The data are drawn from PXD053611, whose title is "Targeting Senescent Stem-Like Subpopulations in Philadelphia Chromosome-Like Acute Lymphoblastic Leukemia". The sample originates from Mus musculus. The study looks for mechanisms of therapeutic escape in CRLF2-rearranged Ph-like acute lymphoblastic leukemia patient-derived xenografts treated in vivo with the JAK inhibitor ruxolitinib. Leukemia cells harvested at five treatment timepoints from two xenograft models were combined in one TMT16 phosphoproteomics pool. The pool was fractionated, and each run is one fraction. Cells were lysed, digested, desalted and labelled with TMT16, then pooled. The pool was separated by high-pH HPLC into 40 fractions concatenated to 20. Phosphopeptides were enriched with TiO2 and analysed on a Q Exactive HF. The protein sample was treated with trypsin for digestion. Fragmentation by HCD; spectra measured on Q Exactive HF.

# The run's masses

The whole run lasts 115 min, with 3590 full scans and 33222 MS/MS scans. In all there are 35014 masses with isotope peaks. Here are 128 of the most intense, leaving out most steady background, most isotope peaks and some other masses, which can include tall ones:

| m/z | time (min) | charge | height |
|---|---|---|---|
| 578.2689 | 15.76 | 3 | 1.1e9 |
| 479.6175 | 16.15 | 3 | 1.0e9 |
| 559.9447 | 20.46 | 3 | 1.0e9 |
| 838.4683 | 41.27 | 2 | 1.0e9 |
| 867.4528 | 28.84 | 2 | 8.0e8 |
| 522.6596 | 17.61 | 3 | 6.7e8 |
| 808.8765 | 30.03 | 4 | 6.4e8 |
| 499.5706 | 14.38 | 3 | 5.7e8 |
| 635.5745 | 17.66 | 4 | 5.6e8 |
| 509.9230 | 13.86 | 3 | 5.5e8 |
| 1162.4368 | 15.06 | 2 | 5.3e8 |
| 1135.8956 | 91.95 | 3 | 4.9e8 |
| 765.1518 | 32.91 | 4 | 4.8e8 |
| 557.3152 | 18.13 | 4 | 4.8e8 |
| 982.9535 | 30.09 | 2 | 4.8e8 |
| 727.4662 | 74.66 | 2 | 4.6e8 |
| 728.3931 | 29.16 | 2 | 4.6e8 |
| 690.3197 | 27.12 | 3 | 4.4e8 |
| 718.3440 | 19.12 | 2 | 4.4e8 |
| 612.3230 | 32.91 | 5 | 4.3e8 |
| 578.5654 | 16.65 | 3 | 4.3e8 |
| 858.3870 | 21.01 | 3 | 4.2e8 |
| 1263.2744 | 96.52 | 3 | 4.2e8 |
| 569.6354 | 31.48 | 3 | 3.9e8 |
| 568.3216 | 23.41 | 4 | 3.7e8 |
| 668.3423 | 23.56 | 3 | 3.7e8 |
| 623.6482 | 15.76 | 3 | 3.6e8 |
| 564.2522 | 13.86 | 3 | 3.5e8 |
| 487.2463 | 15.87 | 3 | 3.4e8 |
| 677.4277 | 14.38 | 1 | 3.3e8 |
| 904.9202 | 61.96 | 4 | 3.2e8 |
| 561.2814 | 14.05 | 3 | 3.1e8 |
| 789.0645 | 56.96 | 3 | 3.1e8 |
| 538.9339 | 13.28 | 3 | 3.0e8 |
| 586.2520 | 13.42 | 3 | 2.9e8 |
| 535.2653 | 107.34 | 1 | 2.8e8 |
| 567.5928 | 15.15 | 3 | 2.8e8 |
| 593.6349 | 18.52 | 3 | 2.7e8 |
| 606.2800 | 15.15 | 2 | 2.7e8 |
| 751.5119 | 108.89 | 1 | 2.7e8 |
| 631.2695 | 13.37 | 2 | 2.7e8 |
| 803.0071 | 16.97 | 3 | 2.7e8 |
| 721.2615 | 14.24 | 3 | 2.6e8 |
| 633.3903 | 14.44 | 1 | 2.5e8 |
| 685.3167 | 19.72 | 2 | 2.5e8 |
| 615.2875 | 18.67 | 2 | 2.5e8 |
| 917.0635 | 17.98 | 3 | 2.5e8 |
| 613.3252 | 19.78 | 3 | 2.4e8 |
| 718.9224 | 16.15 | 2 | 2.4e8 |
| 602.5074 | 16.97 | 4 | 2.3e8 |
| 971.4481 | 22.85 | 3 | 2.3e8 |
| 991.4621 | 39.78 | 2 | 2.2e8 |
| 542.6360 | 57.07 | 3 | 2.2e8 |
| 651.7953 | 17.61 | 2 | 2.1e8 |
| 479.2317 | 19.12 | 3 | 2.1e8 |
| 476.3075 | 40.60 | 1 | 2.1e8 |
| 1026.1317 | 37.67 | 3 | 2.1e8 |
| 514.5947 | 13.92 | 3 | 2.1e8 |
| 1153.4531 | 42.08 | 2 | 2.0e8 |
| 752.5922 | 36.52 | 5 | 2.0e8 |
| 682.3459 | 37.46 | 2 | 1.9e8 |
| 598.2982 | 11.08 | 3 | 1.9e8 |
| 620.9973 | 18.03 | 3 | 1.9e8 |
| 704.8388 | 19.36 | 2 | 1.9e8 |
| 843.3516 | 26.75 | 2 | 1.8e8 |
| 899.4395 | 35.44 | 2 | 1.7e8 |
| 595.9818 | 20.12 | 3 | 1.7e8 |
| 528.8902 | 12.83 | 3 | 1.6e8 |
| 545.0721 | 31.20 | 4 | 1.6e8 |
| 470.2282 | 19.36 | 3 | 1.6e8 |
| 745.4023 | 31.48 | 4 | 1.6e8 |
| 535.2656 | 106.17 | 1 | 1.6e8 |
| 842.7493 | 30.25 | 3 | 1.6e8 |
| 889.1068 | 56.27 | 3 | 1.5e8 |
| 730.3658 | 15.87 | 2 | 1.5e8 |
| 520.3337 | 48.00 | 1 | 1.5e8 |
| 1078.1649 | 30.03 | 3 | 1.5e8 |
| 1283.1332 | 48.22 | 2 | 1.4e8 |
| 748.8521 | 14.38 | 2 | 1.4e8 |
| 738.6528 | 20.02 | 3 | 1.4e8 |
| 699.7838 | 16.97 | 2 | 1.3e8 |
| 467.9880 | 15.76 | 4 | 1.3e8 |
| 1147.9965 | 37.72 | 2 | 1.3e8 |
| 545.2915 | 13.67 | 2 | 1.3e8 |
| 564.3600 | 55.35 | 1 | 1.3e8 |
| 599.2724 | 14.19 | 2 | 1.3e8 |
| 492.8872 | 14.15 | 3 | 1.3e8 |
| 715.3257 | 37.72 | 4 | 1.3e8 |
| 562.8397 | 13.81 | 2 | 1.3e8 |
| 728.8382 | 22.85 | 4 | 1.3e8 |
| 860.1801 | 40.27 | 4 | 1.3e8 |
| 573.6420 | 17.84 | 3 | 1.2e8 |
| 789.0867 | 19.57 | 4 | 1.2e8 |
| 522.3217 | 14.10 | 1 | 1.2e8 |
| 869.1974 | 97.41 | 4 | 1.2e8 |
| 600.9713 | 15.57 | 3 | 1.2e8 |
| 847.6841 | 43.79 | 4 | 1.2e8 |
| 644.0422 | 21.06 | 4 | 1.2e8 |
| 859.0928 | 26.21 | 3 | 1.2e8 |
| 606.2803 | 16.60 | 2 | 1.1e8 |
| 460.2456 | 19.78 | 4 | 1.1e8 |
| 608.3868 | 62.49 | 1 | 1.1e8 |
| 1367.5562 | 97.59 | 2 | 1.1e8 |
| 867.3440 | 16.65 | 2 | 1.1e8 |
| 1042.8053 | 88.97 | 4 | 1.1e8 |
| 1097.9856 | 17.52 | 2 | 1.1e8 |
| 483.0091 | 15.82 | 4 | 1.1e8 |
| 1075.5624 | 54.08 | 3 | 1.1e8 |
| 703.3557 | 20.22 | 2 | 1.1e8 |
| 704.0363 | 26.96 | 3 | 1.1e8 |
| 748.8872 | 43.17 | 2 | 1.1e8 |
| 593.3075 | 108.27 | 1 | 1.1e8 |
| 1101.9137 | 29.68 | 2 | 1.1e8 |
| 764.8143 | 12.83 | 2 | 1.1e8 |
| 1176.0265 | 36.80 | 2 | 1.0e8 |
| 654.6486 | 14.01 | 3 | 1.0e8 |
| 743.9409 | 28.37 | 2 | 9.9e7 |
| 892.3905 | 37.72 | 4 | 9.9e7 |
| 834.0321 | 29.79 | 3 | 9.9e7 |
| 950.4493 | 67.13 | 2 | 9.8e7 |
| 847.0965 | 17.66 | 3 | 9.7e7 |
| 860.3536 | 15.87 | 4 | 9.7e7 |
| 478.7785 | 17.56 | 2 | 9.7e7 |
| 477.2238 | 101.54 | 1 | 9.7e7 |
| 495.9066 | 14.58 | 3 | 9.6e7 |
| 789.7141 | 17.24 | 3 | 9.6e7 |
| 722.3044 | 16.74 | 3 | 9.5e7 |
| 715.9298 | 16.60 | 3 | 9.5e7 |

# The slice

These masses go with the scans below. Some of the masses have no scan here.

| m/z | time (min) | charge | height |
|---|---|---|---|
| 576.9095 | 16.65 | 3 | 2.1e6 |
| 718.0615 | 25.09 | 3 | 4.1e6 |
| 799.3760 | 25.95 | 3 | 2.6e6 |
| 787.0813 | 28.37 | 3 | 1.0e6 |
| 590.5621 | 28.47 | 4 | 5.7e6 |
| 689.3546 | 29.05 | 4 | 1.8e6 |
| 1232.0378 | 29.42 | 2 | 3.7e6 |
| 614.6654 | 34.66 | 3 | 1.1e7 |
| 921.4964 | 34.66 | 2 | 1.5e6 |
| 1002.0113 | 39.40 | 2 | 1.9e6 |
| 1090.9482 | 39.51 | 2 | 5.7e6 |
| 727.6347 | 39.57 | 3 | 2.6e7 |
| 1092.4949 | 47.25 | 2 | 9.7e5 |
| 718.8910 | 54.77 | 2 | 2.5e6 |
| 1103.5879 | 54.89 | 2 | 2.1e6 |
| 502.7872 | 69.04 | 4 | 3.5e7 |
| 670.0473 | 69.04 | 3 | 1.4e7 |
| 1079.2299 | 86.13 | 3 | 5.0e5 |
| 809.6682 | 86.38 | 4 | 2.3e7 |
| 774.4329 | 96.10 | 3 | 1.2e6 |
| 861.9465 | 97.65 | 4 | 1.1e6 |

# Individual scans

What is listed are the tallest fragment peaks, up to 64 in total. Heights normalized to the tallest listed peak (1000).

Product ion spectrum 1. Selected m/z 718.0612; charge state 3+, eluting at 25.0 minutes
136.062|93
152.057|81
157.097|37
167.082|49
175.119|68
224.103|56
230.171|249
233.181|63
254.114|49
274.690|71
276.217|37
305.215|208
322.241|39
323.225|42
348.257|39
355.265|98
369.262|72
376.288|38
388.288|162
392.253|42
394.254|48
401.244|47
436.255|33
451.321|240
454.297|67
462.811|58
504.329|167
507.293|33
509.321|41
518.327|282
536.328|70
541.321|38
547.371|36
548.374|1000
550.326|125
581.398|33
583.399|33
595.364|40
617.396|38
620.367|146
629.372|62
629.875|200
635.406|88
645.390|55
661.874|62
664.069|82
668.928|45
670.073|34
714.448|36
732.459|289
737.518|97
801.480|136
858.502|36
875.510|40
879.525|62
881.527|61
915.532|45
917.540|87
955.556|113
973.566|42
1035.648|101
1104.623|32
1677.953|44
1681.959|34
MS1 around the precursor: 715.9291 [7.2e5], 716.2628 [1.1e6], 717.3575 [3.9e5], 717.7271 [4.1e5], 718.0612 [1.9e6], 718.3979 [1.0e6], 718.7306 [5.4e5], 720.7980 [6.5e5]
Identified fragments: 274.690 is y2^2+, 305.215 is whole tag, 369.262 is b1^2+, 401.244 is y5-H3PO4^2+, 451.321 is y1, 541.321 is b4-H2O^2+, 548.374 is y2, 550.326 is b4^2+, 617.396 is y3-H2O, 635.406 is y3, 661.874 is b7-H3PO4^2+, 714.448 is y4-H2O, 732.459 is y4, 737.518 is b1, 801.480 is y5-H3PO4, 858.502 is y6-H3PO4, 955.556 is y7-H3PO4, 1035.648 is b4-CH4SO
Assignment: [TMTpro]-K[TMTpro]M[Oxidation]SQPGS[Phospho]PSPK[TMTpro] [98%]

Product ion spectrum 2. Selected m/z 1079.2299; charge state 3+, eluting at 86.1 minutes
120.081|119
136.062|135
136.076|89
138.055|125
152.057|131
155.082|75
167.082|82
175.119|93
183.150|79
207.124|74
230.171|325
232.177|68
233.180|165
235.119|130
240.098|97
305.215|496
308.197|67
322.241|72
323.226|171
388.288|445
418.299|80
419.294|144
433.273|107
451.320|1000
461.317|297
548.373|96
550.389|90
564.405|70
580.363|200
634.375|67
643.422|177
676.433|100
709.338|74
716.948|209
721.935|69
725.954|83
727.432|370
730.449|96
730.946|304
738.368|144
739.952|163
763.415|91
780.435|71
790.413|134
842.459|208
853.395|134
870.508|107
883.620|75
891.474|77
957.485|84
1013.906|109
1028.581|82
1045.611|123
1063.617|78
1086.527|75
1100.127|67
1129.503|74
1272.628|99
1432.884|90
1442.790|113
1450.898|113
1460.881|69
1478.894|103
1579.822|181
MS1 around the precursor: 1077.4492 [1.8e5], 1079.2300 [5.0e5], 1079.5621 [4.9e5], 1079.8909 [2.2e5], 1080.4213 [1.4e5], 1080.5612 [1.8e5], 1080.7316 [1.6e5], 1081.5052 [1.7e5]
Identified fragments: 120.081 is imm F, 305.215 is whole tag, 308.197 is int. PPL, 451.320 is y1, 461.317 is b1, 580.363 is y2, 643.422 is b3-H3PO4, 727.432 is y3, 730.449 is b4-H3PO4, 790.413 is y11^2+, 842.459 is y4, 957.485 is y5, 1086.527 is y6, 1272.628 is y8, 1579.822 is y11
Assignment: [TMTpro]-RLS[Phospho]SAS[Phospho]TGK[TMTpro]PPLSVEDDFEK[TMTpro] [25%]; else [TMTpro]-RLS[Phospho]SAST[Phospho]GK[TMTpro]PPLSVEDDFEK[TMTpro] [15%]; else [TMTpro]-RLSS[Phospho]AS[Phospho]TGK[TMTpro]PPLSVEDDFEK[TMTpro] [15%]; else [TMTpro]-RLSSAS[Phospho]T[Phospho]GK[TMTpro]PPLSVEDDFEK[TMTpro] [10%]
The site of the modification is ambiguous.

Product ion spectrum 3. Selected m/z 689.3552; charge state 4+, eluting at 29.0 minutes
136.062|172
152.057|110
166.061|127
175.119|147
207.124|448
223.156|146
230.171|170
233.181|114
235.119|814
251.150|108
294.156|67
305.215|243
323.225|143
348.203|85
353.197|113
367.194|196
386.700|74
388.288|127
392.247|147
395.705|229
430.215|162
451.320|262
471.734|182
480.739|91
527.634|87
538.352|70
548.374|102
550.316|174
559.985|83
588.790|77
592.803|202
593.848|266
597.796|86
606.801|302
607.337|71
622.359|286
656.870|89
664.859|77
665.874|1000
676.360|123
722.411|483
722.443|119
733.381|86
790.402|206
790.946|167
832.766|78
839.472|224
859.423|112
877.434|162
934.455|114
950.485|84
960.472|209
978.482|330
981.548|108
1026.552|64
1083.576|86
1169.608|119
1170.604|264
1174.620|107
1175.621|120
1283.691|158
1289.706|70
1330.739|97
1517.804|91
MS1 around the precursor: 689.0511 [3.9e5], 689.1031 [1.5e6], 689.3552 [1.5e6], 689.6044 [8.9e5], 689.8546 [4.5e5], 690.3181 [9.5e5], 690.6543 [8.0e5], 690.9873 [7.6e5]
Identified fragments: 207.124 is int. PH-CO, 223.156 is int. HI-CO, 235.119 is int. PH, 251.150 is int. HI, 305.215 is whole tag, 348.203 is int. PHI, 392.247 is b1, 451.320 is y1, 527.634 is y13^3+, 538.352 is y2, 550.316 is b3, 559.985 is y14^3+, 593.848 is y9^2+, 606.801 is b11-H3PO4^2+, 607.337 is b4, 622.359 is y10^2+, 656.870 is y11-H2O^2+, 665.874 is y11^2+, 676.360 is b5-H3PO4, 722.411 is y12^2+, 722.443 is y4, 733.381 is b6-H3PO4, 790.402 is b7-H3PO4, 790.946 is y13^2+, 839.472 is y14^2+, 877.434 is b8-H3PO4, 978.482 is b9-H3PO4, 1330.739 is y11
Assignment: [TMTpro]-SGTGS[Phospho]GGSTPHISGPGPGRPSSK[TMTpro] via the M+1 peak [98%]

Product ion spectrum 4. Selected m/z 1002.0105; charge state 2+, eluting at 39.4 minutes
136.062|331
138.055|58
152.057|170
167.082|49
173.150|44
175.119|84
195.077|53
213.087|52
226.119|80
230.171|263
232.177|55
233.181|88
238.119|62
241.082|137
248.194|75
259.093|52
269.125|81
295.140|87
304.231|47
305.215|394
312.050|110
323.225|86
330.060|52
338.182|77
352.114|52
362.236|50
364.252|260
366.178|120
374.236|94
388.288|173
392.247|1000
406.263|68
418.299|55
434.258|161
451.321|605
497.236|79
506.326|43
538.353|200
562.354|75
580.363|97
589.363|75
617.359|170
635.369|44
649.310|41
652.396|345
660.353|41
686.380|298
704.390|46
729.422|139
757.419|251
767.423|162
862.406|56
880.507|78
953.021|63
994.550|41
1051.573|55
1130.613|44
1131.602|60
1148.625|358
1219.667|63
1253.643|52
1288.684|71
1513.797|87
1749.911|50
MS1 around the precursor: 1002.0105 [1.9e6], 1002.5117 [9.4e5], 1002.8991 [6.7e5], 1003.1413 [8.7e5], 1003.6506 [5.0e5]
Identified fragments: 226.119 is int. PQ, 269.125 is int. PGN, 305.215 is whole tag, 364.252 is a1, 392.247 is b1, 451.321 is y1, 497.236 is int. PGNLD, 538.353 is y2, 589.363 is a3, 617.359 is b3, 635.369 is y3-NH3, 652.396 is y3, 686.380 is b4-H3PO4, 757.419 is b5-H3PO4, 767.423 is y4, 880.507 is y5, 953.021 is precursor-H3PO4^2+, 994.550 is y6, 1051.573 is y7, 1130.613 is y8-H2O, 1131.602 is y8-NH3, 1148.625 is y8, 1219.667 is y9, 1253.643 is b10-H3PO4, 1288.684 is y10-H3PO4, 1513.797 is y12-H3PO4
Assignment: [TMTpro]-SPQS[Phospho]APGNLDNSK[TMTpro] [99%]

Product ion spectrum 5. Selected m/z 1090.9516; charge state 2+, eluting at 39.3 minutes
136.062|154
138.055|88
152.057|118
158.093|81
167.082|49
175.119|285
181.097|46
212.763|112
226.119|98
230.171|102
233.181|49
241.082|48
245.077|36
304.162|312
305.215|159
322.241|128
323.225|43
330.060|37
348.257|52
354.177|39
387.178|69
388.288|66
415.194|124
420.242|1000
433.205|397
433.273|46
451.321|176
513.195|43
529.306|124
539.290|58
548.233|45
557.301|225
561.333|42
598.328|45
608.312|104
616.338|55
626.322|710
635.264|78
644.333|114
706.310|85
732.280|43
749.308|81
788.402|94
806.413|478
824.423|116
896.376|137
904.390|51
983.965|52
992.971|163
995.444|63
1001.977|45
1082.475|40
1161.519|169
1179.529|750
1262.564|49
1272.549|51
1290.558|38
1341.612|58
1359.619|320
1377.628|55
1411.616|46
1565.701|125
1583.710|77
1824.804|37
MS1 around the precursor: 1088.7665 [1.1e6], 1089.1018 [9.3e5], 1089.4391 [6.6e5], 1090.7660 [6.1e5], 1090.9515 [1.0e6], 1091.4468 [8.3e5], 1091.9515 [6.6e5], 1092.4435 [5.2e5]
Identified fragments: 158.093 is y1-NH3, 175.119 is y1, 245.077 is int. DE, 304.162 is y2, 305.215 is whole tag, 415.194 is y3-H2O, 420.242 is b1, 433.205 is y3, 529.306 is a2, 539.290 is b2-H2O, 548.233 is y4, 557.301 is b2, 626.322 is b3-H3PO4, 635.264 is y5, 732.280 is y6-NH3, 749.308 is y6, 896.376 is y7, 904.390 is b5-H3PO4, 995.444 is y8, 1082.475 is y9, 1161.519 is y10-H2O, 1179.529 is y10, 1262.564 is y11-H3PO4, 1359.619 is y12-H3PO4
Assignment: [TMTpro]-DHS[Phospho]PT[Phospho]PSVFNSDEER [98%]

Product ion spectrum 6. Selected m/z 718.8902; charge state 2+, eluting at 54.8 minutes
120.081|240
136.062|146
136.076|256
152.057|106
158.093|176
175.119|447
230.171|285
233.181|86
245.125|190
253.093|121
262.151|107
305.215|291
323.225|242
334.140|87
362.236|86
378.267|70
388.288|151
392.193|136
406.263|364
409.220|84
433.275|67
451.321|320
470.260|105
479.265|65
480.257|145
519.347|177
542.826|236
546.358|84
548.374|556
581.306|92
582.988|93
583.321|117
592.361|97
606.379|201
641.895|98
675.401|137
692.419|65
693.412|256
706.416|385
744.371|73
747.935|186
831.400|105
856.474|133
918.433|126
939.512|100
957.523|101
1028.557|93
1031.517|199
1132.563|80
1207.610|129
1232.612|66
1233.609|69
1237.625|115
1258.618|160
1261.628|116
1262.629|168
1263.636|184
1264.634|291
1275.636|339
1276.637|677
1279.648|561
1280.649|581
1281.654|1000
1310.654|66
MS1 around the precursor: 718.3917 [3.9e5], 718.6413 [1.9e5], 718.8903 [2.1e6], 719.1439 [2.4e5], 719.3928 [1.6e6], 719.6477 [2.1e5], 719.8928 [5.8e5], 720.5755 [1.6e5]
Identified fragments: 120.081 is imm F, 136.076 is imm Y, 158.093 is y1-NH3, 175.119 is y1, 245.125 is y2-NH3, 262.151 is y2, 305.215 is whole tag, 378.267 is a1, 392.193 is y3-NH3, 406.263 is b1, 409.220 is y3, 480.257 is y4, 519.347 is b2, 581.306 is y5, 606.379 is b3, 675.401 is b4-H2O, 693.412 is b4, 744.371 is y6, 831.400 is y7, 856.474 is b5, 918.433 is y8, 939.512 is b6-H2O, 957.523 is b6, 1028.557 is b7, 1031.517 is y9
Assignment: [TMTpro]-TISSYTAFSR [99%]

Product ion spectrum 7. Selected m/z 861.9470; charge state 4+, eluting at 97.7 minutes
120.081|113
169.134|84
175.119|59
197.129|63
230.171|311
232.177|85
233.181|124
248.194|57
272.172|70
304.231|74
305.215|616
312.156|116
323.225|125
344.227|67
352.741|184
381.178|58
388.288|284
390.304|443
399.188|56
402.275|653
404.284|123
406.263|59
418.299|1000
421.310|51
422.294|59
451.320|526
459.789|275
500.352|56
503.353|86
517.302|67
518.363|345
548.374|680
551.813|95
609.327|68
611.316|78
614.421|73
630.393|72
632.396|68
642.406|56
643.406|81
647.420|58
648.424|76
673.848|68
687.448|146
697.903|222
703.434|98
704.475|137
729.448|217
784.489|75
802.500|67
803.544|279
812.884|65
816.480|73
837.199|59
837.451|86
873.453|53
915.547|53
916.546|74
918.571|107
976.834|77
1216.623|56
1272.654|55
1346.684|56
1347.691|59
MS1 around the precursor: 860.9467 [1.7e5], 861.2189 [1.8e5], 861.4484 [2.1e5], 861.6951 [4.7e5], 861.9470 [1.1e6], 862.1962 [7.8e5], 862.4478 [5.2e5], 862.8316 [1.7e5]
Identified fragments: 120.081 is imm F, 169.134 is int. PV-CO, 197.129 is int. PV, 305.215 is whole tag, 312.156 is int. PVD, 344.227 is y3-NH3^2+, 352.741 is y3^2+, 390.304 is a1, 399.188 is int. PVDS, 402.275 is y4^2+, 418.299 is b1, 451.320 is y1, 459.789 is y5^2+, 517.302 is y6^2+, 551.813 is y7-H3PO4^2+, 609.327 is y8-H3PO4^2+, 614.421 is b3, 673.848 is y9-H3PO4^2+, 687.448 is y3-NH3, 704.475 is y3, 729.448 is b4, 803.544 is y4, 816.480 is b5, 837.199 is precursor-H3PO4^4+, 837.451 is precursor-H3PO4^4+ iso1, 915.547 is b6, 916.546 is b6 iso1, 918.571 is y5, 1346.684 is y9-H3PO4, 1347.691 is y9-H3PO4 iso1
Assignment: [TMTpro]-LPVDSVFNK[TMTpro]FEDEDS[Phospho]DDVPRK[TMTpro] via the M+1 peak [95%]

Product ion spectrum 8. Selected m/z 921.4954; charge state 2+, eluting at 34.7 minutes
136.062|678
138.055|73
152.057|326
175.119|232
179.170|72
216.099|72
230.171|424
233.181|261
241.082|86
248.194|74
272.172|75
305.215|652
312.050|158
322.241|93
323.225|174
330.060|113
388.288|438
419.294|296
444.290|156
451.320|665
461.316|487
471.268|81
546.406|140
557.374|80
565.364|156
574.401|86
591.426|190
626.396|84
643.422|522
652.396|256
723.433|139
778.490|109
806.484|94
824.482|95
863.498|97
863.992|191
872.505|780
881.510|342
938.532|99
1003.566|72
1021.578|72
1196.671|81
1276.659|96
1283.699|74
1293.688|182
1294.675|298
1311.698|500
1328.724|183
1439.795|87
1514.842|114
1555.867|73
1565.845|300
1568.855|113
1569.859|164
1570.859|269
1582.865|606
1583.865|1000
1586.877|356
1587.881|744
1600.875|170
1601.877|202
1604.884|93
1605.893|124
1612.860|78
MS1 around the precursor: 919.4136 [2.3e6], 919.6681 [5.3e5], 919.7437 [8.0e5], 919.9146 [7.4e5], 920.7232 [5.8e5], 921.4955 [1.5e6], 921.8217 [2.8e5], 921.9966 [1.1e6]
Identified fragments: 305.215 is whole tag, 451.320 is y1, 461.316 is b1, 546.406 is a2, 557.374 is b2-NH3, 565.364 is y2, 574.401 is b2, 643.422 is b3-H3PO4, 652.396 is y3, 723.433 is y4, 806.484 is b4-H3PO4, 824.482 is y5, 872.505 is precursor-H3PO4^2+, 938.532 is y6, 1021.578 is b6-H3PO4, 1283.699 is y9-H3PO4, 1293.688 is b9-H3PO4
Assignment: [TMTpro]-RLS[Phospho]YNTASNK[TMTpro] [95%]

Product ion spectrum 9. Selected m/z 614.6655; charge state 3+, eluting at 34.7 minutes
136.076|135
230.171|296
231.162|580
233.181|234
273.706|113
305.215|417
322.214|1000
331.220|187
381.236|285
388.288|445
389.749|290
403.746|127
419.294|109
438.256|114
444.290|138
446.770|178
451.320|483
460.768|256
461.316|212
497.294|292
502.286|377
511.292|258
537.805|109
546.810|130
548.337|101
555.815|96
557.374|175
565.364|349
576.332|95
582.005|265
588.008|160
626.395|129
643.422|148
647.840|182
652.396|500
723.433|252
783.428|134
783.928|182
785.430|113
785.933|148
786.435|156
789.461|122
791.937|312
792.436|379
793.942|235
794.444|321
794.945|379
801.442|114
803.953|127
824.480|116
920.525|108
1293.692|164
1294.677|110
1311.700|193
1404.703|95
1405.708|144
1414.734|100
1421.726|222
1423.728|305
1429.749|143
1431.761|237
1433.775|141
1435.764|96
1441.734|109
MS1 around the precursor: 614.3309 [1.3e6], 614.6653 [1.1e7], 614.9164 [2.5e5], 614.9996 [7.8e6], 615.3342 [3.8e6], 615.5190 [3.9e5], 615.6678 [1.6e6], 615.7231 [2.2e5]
The same neutral mass as scan 8, at another charge and at about the same time. Shared peaks include that scan's b1, y1, y2, y3, y4 and y5.
Identified fragments: 136.076 is imm Y, 231.162 is b1^2+, 305.215 is whole tag, 322.214 is b3-H3PO4^2+, 403.746 is b4-H3PO4^2+, 451.320 is y1, 460.768 is b5-H3PO4^2+, 461.316 is b1, 511.292 is b6-H3PO4^2+, 546.810 is b7-H3PO4^2+, 548.337 is y2-NH3, 557.374 is b2-NH3, 565.364 is y2, 582.005 is precursor-H3PO4^3+, 643.422 is b3-H3PO4, 652.396 is y3, 723.433 is y4, 824.480 is y5, 920.525 is b5-H3PO4, 1293.692 is b9-H3PO4
Assignment: [TMTpro]-RLS[Phospho]YNTASNK[TMTpro] [99%]

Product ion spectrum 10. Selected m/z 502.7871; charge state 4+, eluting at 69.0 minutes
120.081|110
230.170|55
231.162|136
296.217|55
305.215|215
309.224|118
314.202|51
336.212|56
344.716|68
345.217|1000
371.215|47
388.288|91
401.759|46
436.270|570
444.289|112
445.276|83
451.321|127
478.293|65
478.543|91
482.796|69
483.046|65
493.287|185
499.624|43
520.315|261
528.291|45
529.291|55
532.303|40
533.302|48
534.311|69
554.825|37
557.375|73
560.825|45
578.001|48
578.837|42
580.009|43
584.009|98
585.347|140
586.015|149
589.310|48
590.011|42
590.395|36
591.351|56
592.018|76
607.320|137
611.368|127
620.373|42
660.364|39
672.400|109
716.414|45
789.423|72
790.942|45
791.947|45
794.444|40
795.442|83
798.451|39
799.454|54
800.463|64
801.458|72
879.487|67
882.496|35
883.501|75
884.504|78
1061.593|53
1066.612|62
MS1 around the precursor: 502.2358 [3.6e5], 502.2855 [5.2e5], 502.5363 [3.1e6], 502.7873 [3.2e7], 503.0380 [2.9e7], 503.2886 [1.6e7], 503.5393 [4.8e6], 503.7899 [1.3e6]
Identified fragments: 120.081 is imm F, 231.162 is b1^2+, 305.215 is whole tag, 336.212 is b3-H2O^2+, 345.217 is b3^2+, 401.759 is b4^2+, 436.270 is b5-H3PO4^2+, 451.321 is y1, 478.293 is precursor-H3PO4^4+, 478.543 is precursor-H3PO4^4+ iso1, 520.315 is y6^2+, 554.825 is y7-H3PO4^2+, 557.375 is b2-NH3, 578.837 is b8-H3PO4^2+, 589.310 is int. PSTFR, 590.395 is y2-NH3, 611.368 is y8-H3PO4^2+, 672.400 is b3-NH3
Assignment: [TMTpro]-RIDIS[Phospho]PSTFRK[TMTpro] [99%]

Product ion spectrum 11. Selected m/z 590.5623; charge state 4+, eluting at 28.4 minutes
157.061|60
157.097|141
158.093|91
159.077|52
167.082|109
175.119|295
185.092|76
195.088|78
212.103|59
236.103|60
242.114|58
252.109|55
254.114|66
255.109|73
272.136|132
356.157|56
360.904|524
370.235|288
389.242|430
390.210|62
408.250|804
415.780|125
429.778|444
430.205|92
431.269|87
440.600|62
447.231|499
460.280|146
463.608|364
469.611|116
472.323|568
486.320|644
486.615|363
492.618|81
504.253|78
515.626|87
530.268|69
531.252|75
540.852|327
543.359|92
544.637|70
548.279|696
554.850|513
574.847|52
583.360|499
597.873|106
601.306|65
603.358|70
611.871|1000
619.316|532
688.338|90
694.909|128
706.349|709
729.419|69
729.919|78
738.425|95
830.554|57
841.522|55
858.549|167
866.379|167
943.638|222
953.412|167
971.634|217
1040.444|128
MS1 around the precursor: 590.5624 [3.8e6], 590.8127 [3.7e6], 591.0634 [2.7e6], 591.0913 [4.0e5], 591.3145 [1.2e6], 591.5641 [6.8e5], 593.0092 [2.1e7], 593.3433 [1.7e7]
Identified fragments: 157.097 is int. PS-CO, 158.093 is y1-NH3, 159.077 is int. SA, 167.082 is int. PS-H2O, 175.119 is y1, 185.092 is int. PS, 195.088 is int. HG, 212.103 is int. GGP, 242.114 is int. GPS, 252.109 is int. HGG, 272.136 is y2-NH3, 370.235 is b7^3+, 389.242 is b8^3+, 390.210 is y3, 408.250 is b9^3+, 429.778 is b5^2+, 430.205 is y4-NH3, 440.600 is b10^3+, 447.231 is y4, 469.611 is b11^3+, 486.320 is b6^2+, 530.268 is y5-H2O, 531.252 is y5-NH3, 543.359 is b2-NH3, 548.279 is y5, 554.850 is b7^2+, 574.847 is b8-NH3^2+, 583.360 is b8^2+, 601.306 is y6-H2O, 603.358 is b9-NH3^2+, 611.871 is b9^2+, 619.316 is y6, 688.338 is y7-H2O, 694.909 is b11-H2O^2+, 706.349 is y7, 738.425 is b12-H2O^2+, 830.554 is a5, 841.522 is b5-NH3, 858.549 is b5, 866.379 is y8, 943.638 is a6, 953.412 is y9, 971.634 is b6, 1040.444 is y10
Assignment: [TMTpro]-RVLGQLHGGPSSC[Carbamidomethyl]SATGTNR [99%]

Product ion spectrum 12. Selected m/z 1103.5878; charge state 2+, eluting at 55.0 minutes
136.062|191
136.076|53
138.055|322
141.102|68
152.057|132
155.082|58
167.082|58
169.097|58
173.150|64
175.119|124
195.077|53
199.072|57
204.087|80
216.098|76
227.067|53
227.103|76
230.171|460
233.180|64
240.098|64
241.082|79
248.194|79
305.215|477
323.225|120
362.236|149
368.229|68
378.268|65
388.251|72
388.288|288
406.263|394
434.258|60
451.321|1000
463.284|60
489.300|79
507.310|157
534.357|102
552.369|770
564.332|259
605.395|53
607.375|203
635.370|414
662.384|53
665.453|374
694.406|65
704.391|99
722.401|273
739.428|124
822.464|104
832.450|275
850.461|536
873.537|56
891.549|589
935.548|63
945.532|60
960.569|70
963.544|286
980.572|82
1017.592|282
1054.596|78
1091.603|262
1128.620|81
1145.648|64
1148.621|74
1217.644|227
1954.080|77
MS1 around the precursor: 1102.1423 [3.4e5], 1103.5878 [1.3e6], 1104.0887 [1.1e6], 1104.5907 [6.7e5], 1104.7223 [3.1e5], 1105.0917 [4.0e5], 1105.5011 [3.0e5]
Identified fragments: 216.098 is int. SQ, 227.103 is int. PE, 305.215 is whole tag, 378.268 is a1, 406.263 is b1, 451.321 is y1, 489.300 is b2-H2O, 507.310 is b2, 534.357 is y2-H2O, 552.369 is y2, 564.332 is b3, 607.375 is a4, 635.370 is b4, 665.453 is y3, 694.406 is a5, 704.391 is b5-H2O, 722.401 is b5, 822.464 is a6, 832.450 is b6-H2O, 850.461 is b6, 873.537 is y5-H2O, 891.549 is y5, 935.548 is a7, 945.532 is b7-H2O, 960.569 is y6-H3PO4, 963.544 is b7, 1017.592 is y7-H3PO4, 1054.596 is precursor-H3PO4^2+, 1091.603 is b8, 1145.648 is y8-H3PO4, 1148.621 is b9, 1217.644 is b10-H3PO4
Assignment: [TMTpro]-TTGASQLQGS[Phospho]PEITK[TMTpro] [99%]

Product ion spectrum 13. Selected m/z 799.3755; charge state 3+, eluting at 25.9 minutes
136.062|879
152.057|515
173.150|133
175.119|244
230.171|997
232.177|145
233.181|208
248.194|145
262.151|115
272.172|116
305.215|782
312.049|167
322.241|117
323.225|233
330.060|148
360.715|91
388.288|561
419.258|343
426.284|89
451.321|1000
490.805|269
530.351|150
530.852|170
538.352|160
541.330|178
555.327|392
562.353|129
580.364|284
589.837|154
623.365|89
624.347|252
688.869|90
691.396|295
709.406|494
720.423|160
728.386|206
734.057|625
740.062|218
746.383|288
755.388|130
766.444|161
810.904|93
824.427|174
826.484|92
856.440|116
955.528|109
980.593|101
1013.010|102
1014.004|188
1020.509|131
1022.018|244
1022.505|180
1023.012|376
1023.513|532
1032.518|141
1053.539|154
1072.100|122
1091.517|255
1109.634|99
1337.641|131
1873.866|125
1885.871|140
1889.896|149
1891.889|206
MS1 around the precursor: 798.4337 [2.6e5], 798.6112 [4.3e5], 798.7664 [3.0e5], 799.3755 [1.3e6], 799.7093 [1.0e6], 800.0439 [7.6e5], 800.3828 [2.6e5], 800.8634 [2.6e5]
Identified fragments: 305.215 is whole tag, 419.258 is b1, 426.284 is b2^2+, 451.321 is y1, 490.805 is b3^2+, 555.327 is b4^2+, 562.353 is y2-H2O, 580.364 is y2, 589.837 is b5-H3PO4^2+, 691.396 is y3-H2O, 709.406 is y3, 824.427 is y4, 1022.505 is y6-H3PO4
Assignment: [TMTpro]-NK[TMTpro]EES[Phospho]S[Phospho]EDEEK[TMTpro] [99%]

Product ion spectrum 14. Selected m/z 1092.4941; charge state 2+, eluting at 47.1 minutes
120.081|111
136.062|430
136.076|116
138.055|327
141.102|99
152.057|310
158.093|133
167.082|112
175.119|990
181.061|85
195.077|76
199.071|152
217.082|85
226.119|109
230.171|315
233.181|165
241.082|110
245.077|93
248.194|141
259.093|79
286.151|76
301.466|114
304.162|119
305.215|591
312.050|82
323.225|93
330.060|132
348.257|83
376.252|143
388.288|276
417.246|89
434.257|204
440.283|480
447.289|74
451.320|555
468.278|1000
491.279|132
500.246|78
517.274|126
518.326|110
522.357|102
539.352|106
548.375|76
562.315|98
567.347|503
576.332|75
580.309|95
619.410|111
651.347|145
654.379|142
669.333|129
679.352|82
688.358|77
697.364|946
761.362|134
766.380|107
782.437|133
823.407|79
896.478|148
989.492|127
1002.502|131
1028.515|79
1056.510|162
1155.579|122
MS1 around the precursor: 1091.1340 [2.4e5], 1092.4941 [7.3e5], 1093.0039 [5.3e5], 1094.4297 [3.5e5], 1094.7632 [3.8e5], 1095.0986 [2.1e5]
Identified fragments: 136.076 is imm Y, 158.093 is y1-NH3, 175.119 is y1, 305.215 is whole tag, 440.283 is a1, 468.278 is b1, 500.246 is y4-NH3, 517.274 is y4, 539.352 is a2, 567.347 is b2, 654.379 is b3, 697.364 is y6-CH4SO, 761.362 is y6, 782.437 is b4, 896.478 is b5, 1028.515 is a6, 1056.510 is b6, 1155.579 is b7
Assignment: [TMTpro]-YVSQNC[Carbamidomethyl]VTS[Phospho]PM[Oxidation]NIDR [95%]; else [TMTpro]-YVSQNC[Carbamidomethyl]VT[Phospho]SPM[Oxidation]NIDR [5%]
The site of the modification is ambiguous.

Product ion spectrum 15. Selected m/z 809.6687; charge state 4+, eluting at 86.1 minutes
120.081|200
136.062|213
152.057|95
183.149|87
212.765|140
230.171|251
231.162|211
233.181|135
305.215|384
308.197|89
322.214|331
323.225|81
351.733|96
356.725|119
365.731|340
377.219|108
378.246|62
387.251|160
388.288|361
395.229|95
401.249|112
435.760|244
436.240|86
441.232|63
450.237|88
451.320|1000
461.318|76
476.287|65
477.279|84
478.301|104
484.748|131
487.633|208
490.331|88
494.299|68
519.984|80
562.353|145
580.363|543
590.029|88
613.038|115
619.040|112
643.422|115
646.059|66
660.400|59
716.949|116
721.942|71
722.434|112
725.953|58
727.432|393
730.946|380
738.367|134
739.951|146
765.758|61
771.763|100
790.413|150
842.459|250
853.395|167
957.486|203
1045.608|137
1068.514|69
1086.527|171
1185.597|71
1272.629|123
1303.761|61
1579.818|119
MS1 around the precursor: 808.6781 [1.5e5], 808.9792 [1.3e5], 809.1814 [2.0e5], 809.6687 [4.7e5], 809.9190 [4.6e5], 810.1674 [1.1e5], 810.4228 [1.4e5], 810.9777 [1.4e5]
Identified fragments: 120.081 is imm F, 231.162 is b1^2+, 305.215 is whole tag, 308.197 is int. PPL, 322.214 is b3-H3PO4^2+, 365.731 is b4-H3PO4^2+, 395.229 is int. PPLS, 401.249 is b5-H3PO4^2+, 441.232 is b5-H2O^2+, 450.237 is b5^2+, 451.320 is y1, 461.318 is b1, 484.748 is b6-H3PO4^2+, 490.331 is int. GK[TMTpro], 494.299 is int. PPLSV, 562.353 is y2-H2O, 580.363 is y2, 643.422 is b3-H3PO4, 727.432 is y3, 790.413 is y11^2+, 842.459 is y4, 957.486 is y5, 1068.514 is y6-H2O, 1086.527 is y6, 1185.597 is y7, 1272.629 is y8, 1579.818 is y11
Assignment: [TMTpro]-RLS[Phospho]SAS[Phospho]TGK[TMTpro]PPLSVEDDFEK[TMTpro] [90%]

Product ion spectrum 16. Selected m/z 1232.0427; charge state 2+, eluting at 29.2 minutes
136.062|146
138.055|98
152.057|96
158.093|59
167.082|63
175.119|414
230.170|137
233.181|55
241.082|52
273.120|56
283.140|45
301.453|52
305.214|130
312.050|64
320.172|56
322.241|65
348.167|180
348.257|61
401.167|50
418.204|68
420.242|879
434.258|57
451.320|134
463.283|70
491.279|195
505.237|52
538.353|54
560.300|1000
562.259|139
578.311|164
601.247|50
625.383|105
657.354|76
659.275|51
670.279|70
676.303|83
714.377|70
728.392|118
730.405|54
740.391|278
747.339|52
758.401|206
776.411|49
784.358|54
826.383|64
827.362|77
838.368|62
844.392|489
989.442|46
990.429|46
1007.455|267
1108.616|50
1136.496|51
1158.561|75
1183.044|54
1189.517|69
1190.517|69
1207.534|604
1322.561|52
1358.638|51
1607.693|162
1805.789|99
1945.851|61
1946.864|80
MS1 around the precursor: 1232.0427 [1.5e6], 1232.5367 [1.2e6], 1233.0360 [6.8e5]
Identified fragments: 158.093 is y1-NH3, 175.119 is y1, 273.120 is y2-NH3, 283.140 is int. PAN, 305.214 is whole tag, 401.167 is int. PSTD, 418.204 is y4, 420.242 is b1, 463.283 is a2, 491.279 is b2, 505.237 is y5, 560.300 is b3-H3PO4, 562.259 is y6, 601.247 is int. PSTDAE, 657.354 is b4-H3PO4, 659.275 is y7-NH3, 676.303 is y7, 747.339 is y8, 758.401 is b5-H3PO4, 826.383 is y9-H2O, 827.362 is y9-NH3, 838.368 is b5-H2O, 844.392 is y9, 989.442 is y10-H2O, 990.429 is y10-NH3, 1007.455 is y10, 1136.496 is y11, 1158.561 is b9-H3PO4, 1183.044 is precursor-H3PO4^2+, 1189.517 is y12-H2O, 1190.517 is y12-NH3, 1207.534 is y12, 1322.561 is y13, 1358.638 is b11-H3PO4, 1607.693 is y16, 1805.789 is y18, 1945.851 is y20-H3PO4, 1946.864 is y20-H3PO4 iso1
Assignment: [TMTpro]-DAS[Phospho]PTPSTDAEYPANGSGADR [75%]; else [TMTpro]-DASPT[Phospho]PSTDAEYPANGSGADR [20%]
The site of the modification is ambiguous.

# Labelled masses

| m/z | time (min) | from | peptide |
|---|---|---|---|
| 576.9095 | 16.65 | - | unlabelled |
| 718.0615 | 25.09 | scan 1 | [TMTpro]-K[TMTpro]M[Oxidation]SQPGS[Phospho]PSPK[TMTpro] |
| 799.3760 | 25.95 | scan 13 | [TMTpro]-NK[TMTpro]EES[Phospho]S[Phospho]EDEEK[TMTpro] |
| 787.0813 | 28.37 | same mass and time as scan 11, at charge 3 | [TMTpro]-RVLGQLHGGPSSC[Carbamidomethyl]SATGTNR |
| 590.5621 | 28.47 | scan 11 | [TMTpro]-RVLGQLHGGPSSC[Carbamidomethyl]SATGTNR |
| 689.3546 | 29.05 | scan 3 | [TMTpro]-SGTGS[Phospho]GGSTPHISGPGPGRPSSK[TMTpro] via the M+1 peak |
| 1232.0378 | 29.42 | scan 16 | [TMTpro]-DAS[Phospho]PTPSTDAEYPANGSGADR (site uncertain) |
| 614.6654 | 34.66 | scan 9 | [TMTpro]-RLS[Phospho]YNTASNK[TMTpro] |
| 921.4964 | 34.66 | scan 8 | [TMTpro]-RLS[Phospho]YNTASNK[TMTpro] |
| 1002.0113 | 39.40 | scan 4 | [TMTpro]-SPQS[Phospho]APGNLDNSK[TMTpro] |
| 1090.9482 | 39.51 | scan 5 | [TMTpro]-DHS[Phospho]PT[Phospho]PSVFNSDEER |
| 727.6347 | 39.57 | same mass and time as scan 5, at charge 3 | [TMTpro]-DHS[Phospho]PT[Phospho]PSVFNSDEER |
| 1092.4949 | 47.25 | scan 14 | [TMTpro]-YVSQNC[Carbamidomethyl]VTS[Phospho]PM[Oxidation]NIDR (site uncertain) |
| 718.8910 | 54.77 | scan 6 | [TMTpro]-TISSYTAFSR |
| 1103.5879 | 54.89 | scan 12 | [TMTpro]-TTGASQLQGS[Phospho]PEITK[TMTpro] |
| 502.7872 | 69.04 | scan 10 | [TMTpro]-RIDIS[Phospho]PSTFRK[TMTpro] |
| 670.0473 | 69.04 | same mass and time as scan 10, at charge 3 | [TMTpro]-RIDIS[Phospho]PSTFRK[TMTpro] |
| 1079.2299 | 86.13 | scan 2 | [TMTpro]-RLS[Phospho]SAS[Phospho]TGK[TMTpro]PPLSVEDDFEK[TMTpro] (only a guess) |
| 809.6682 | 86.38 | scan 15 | [TMTpro]-RLS[Phospho]SAS[Phospho]TGK[TMTpro]PPLSVEDDFEK[TMTpro] |
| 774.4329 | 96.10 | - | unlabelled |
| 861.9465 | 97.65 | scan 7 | [TMTpro]-LPVDSVFNK[TMTpro]FEDEDS[Phospho]DDVPRK[TMTpro] via the M+1 peak |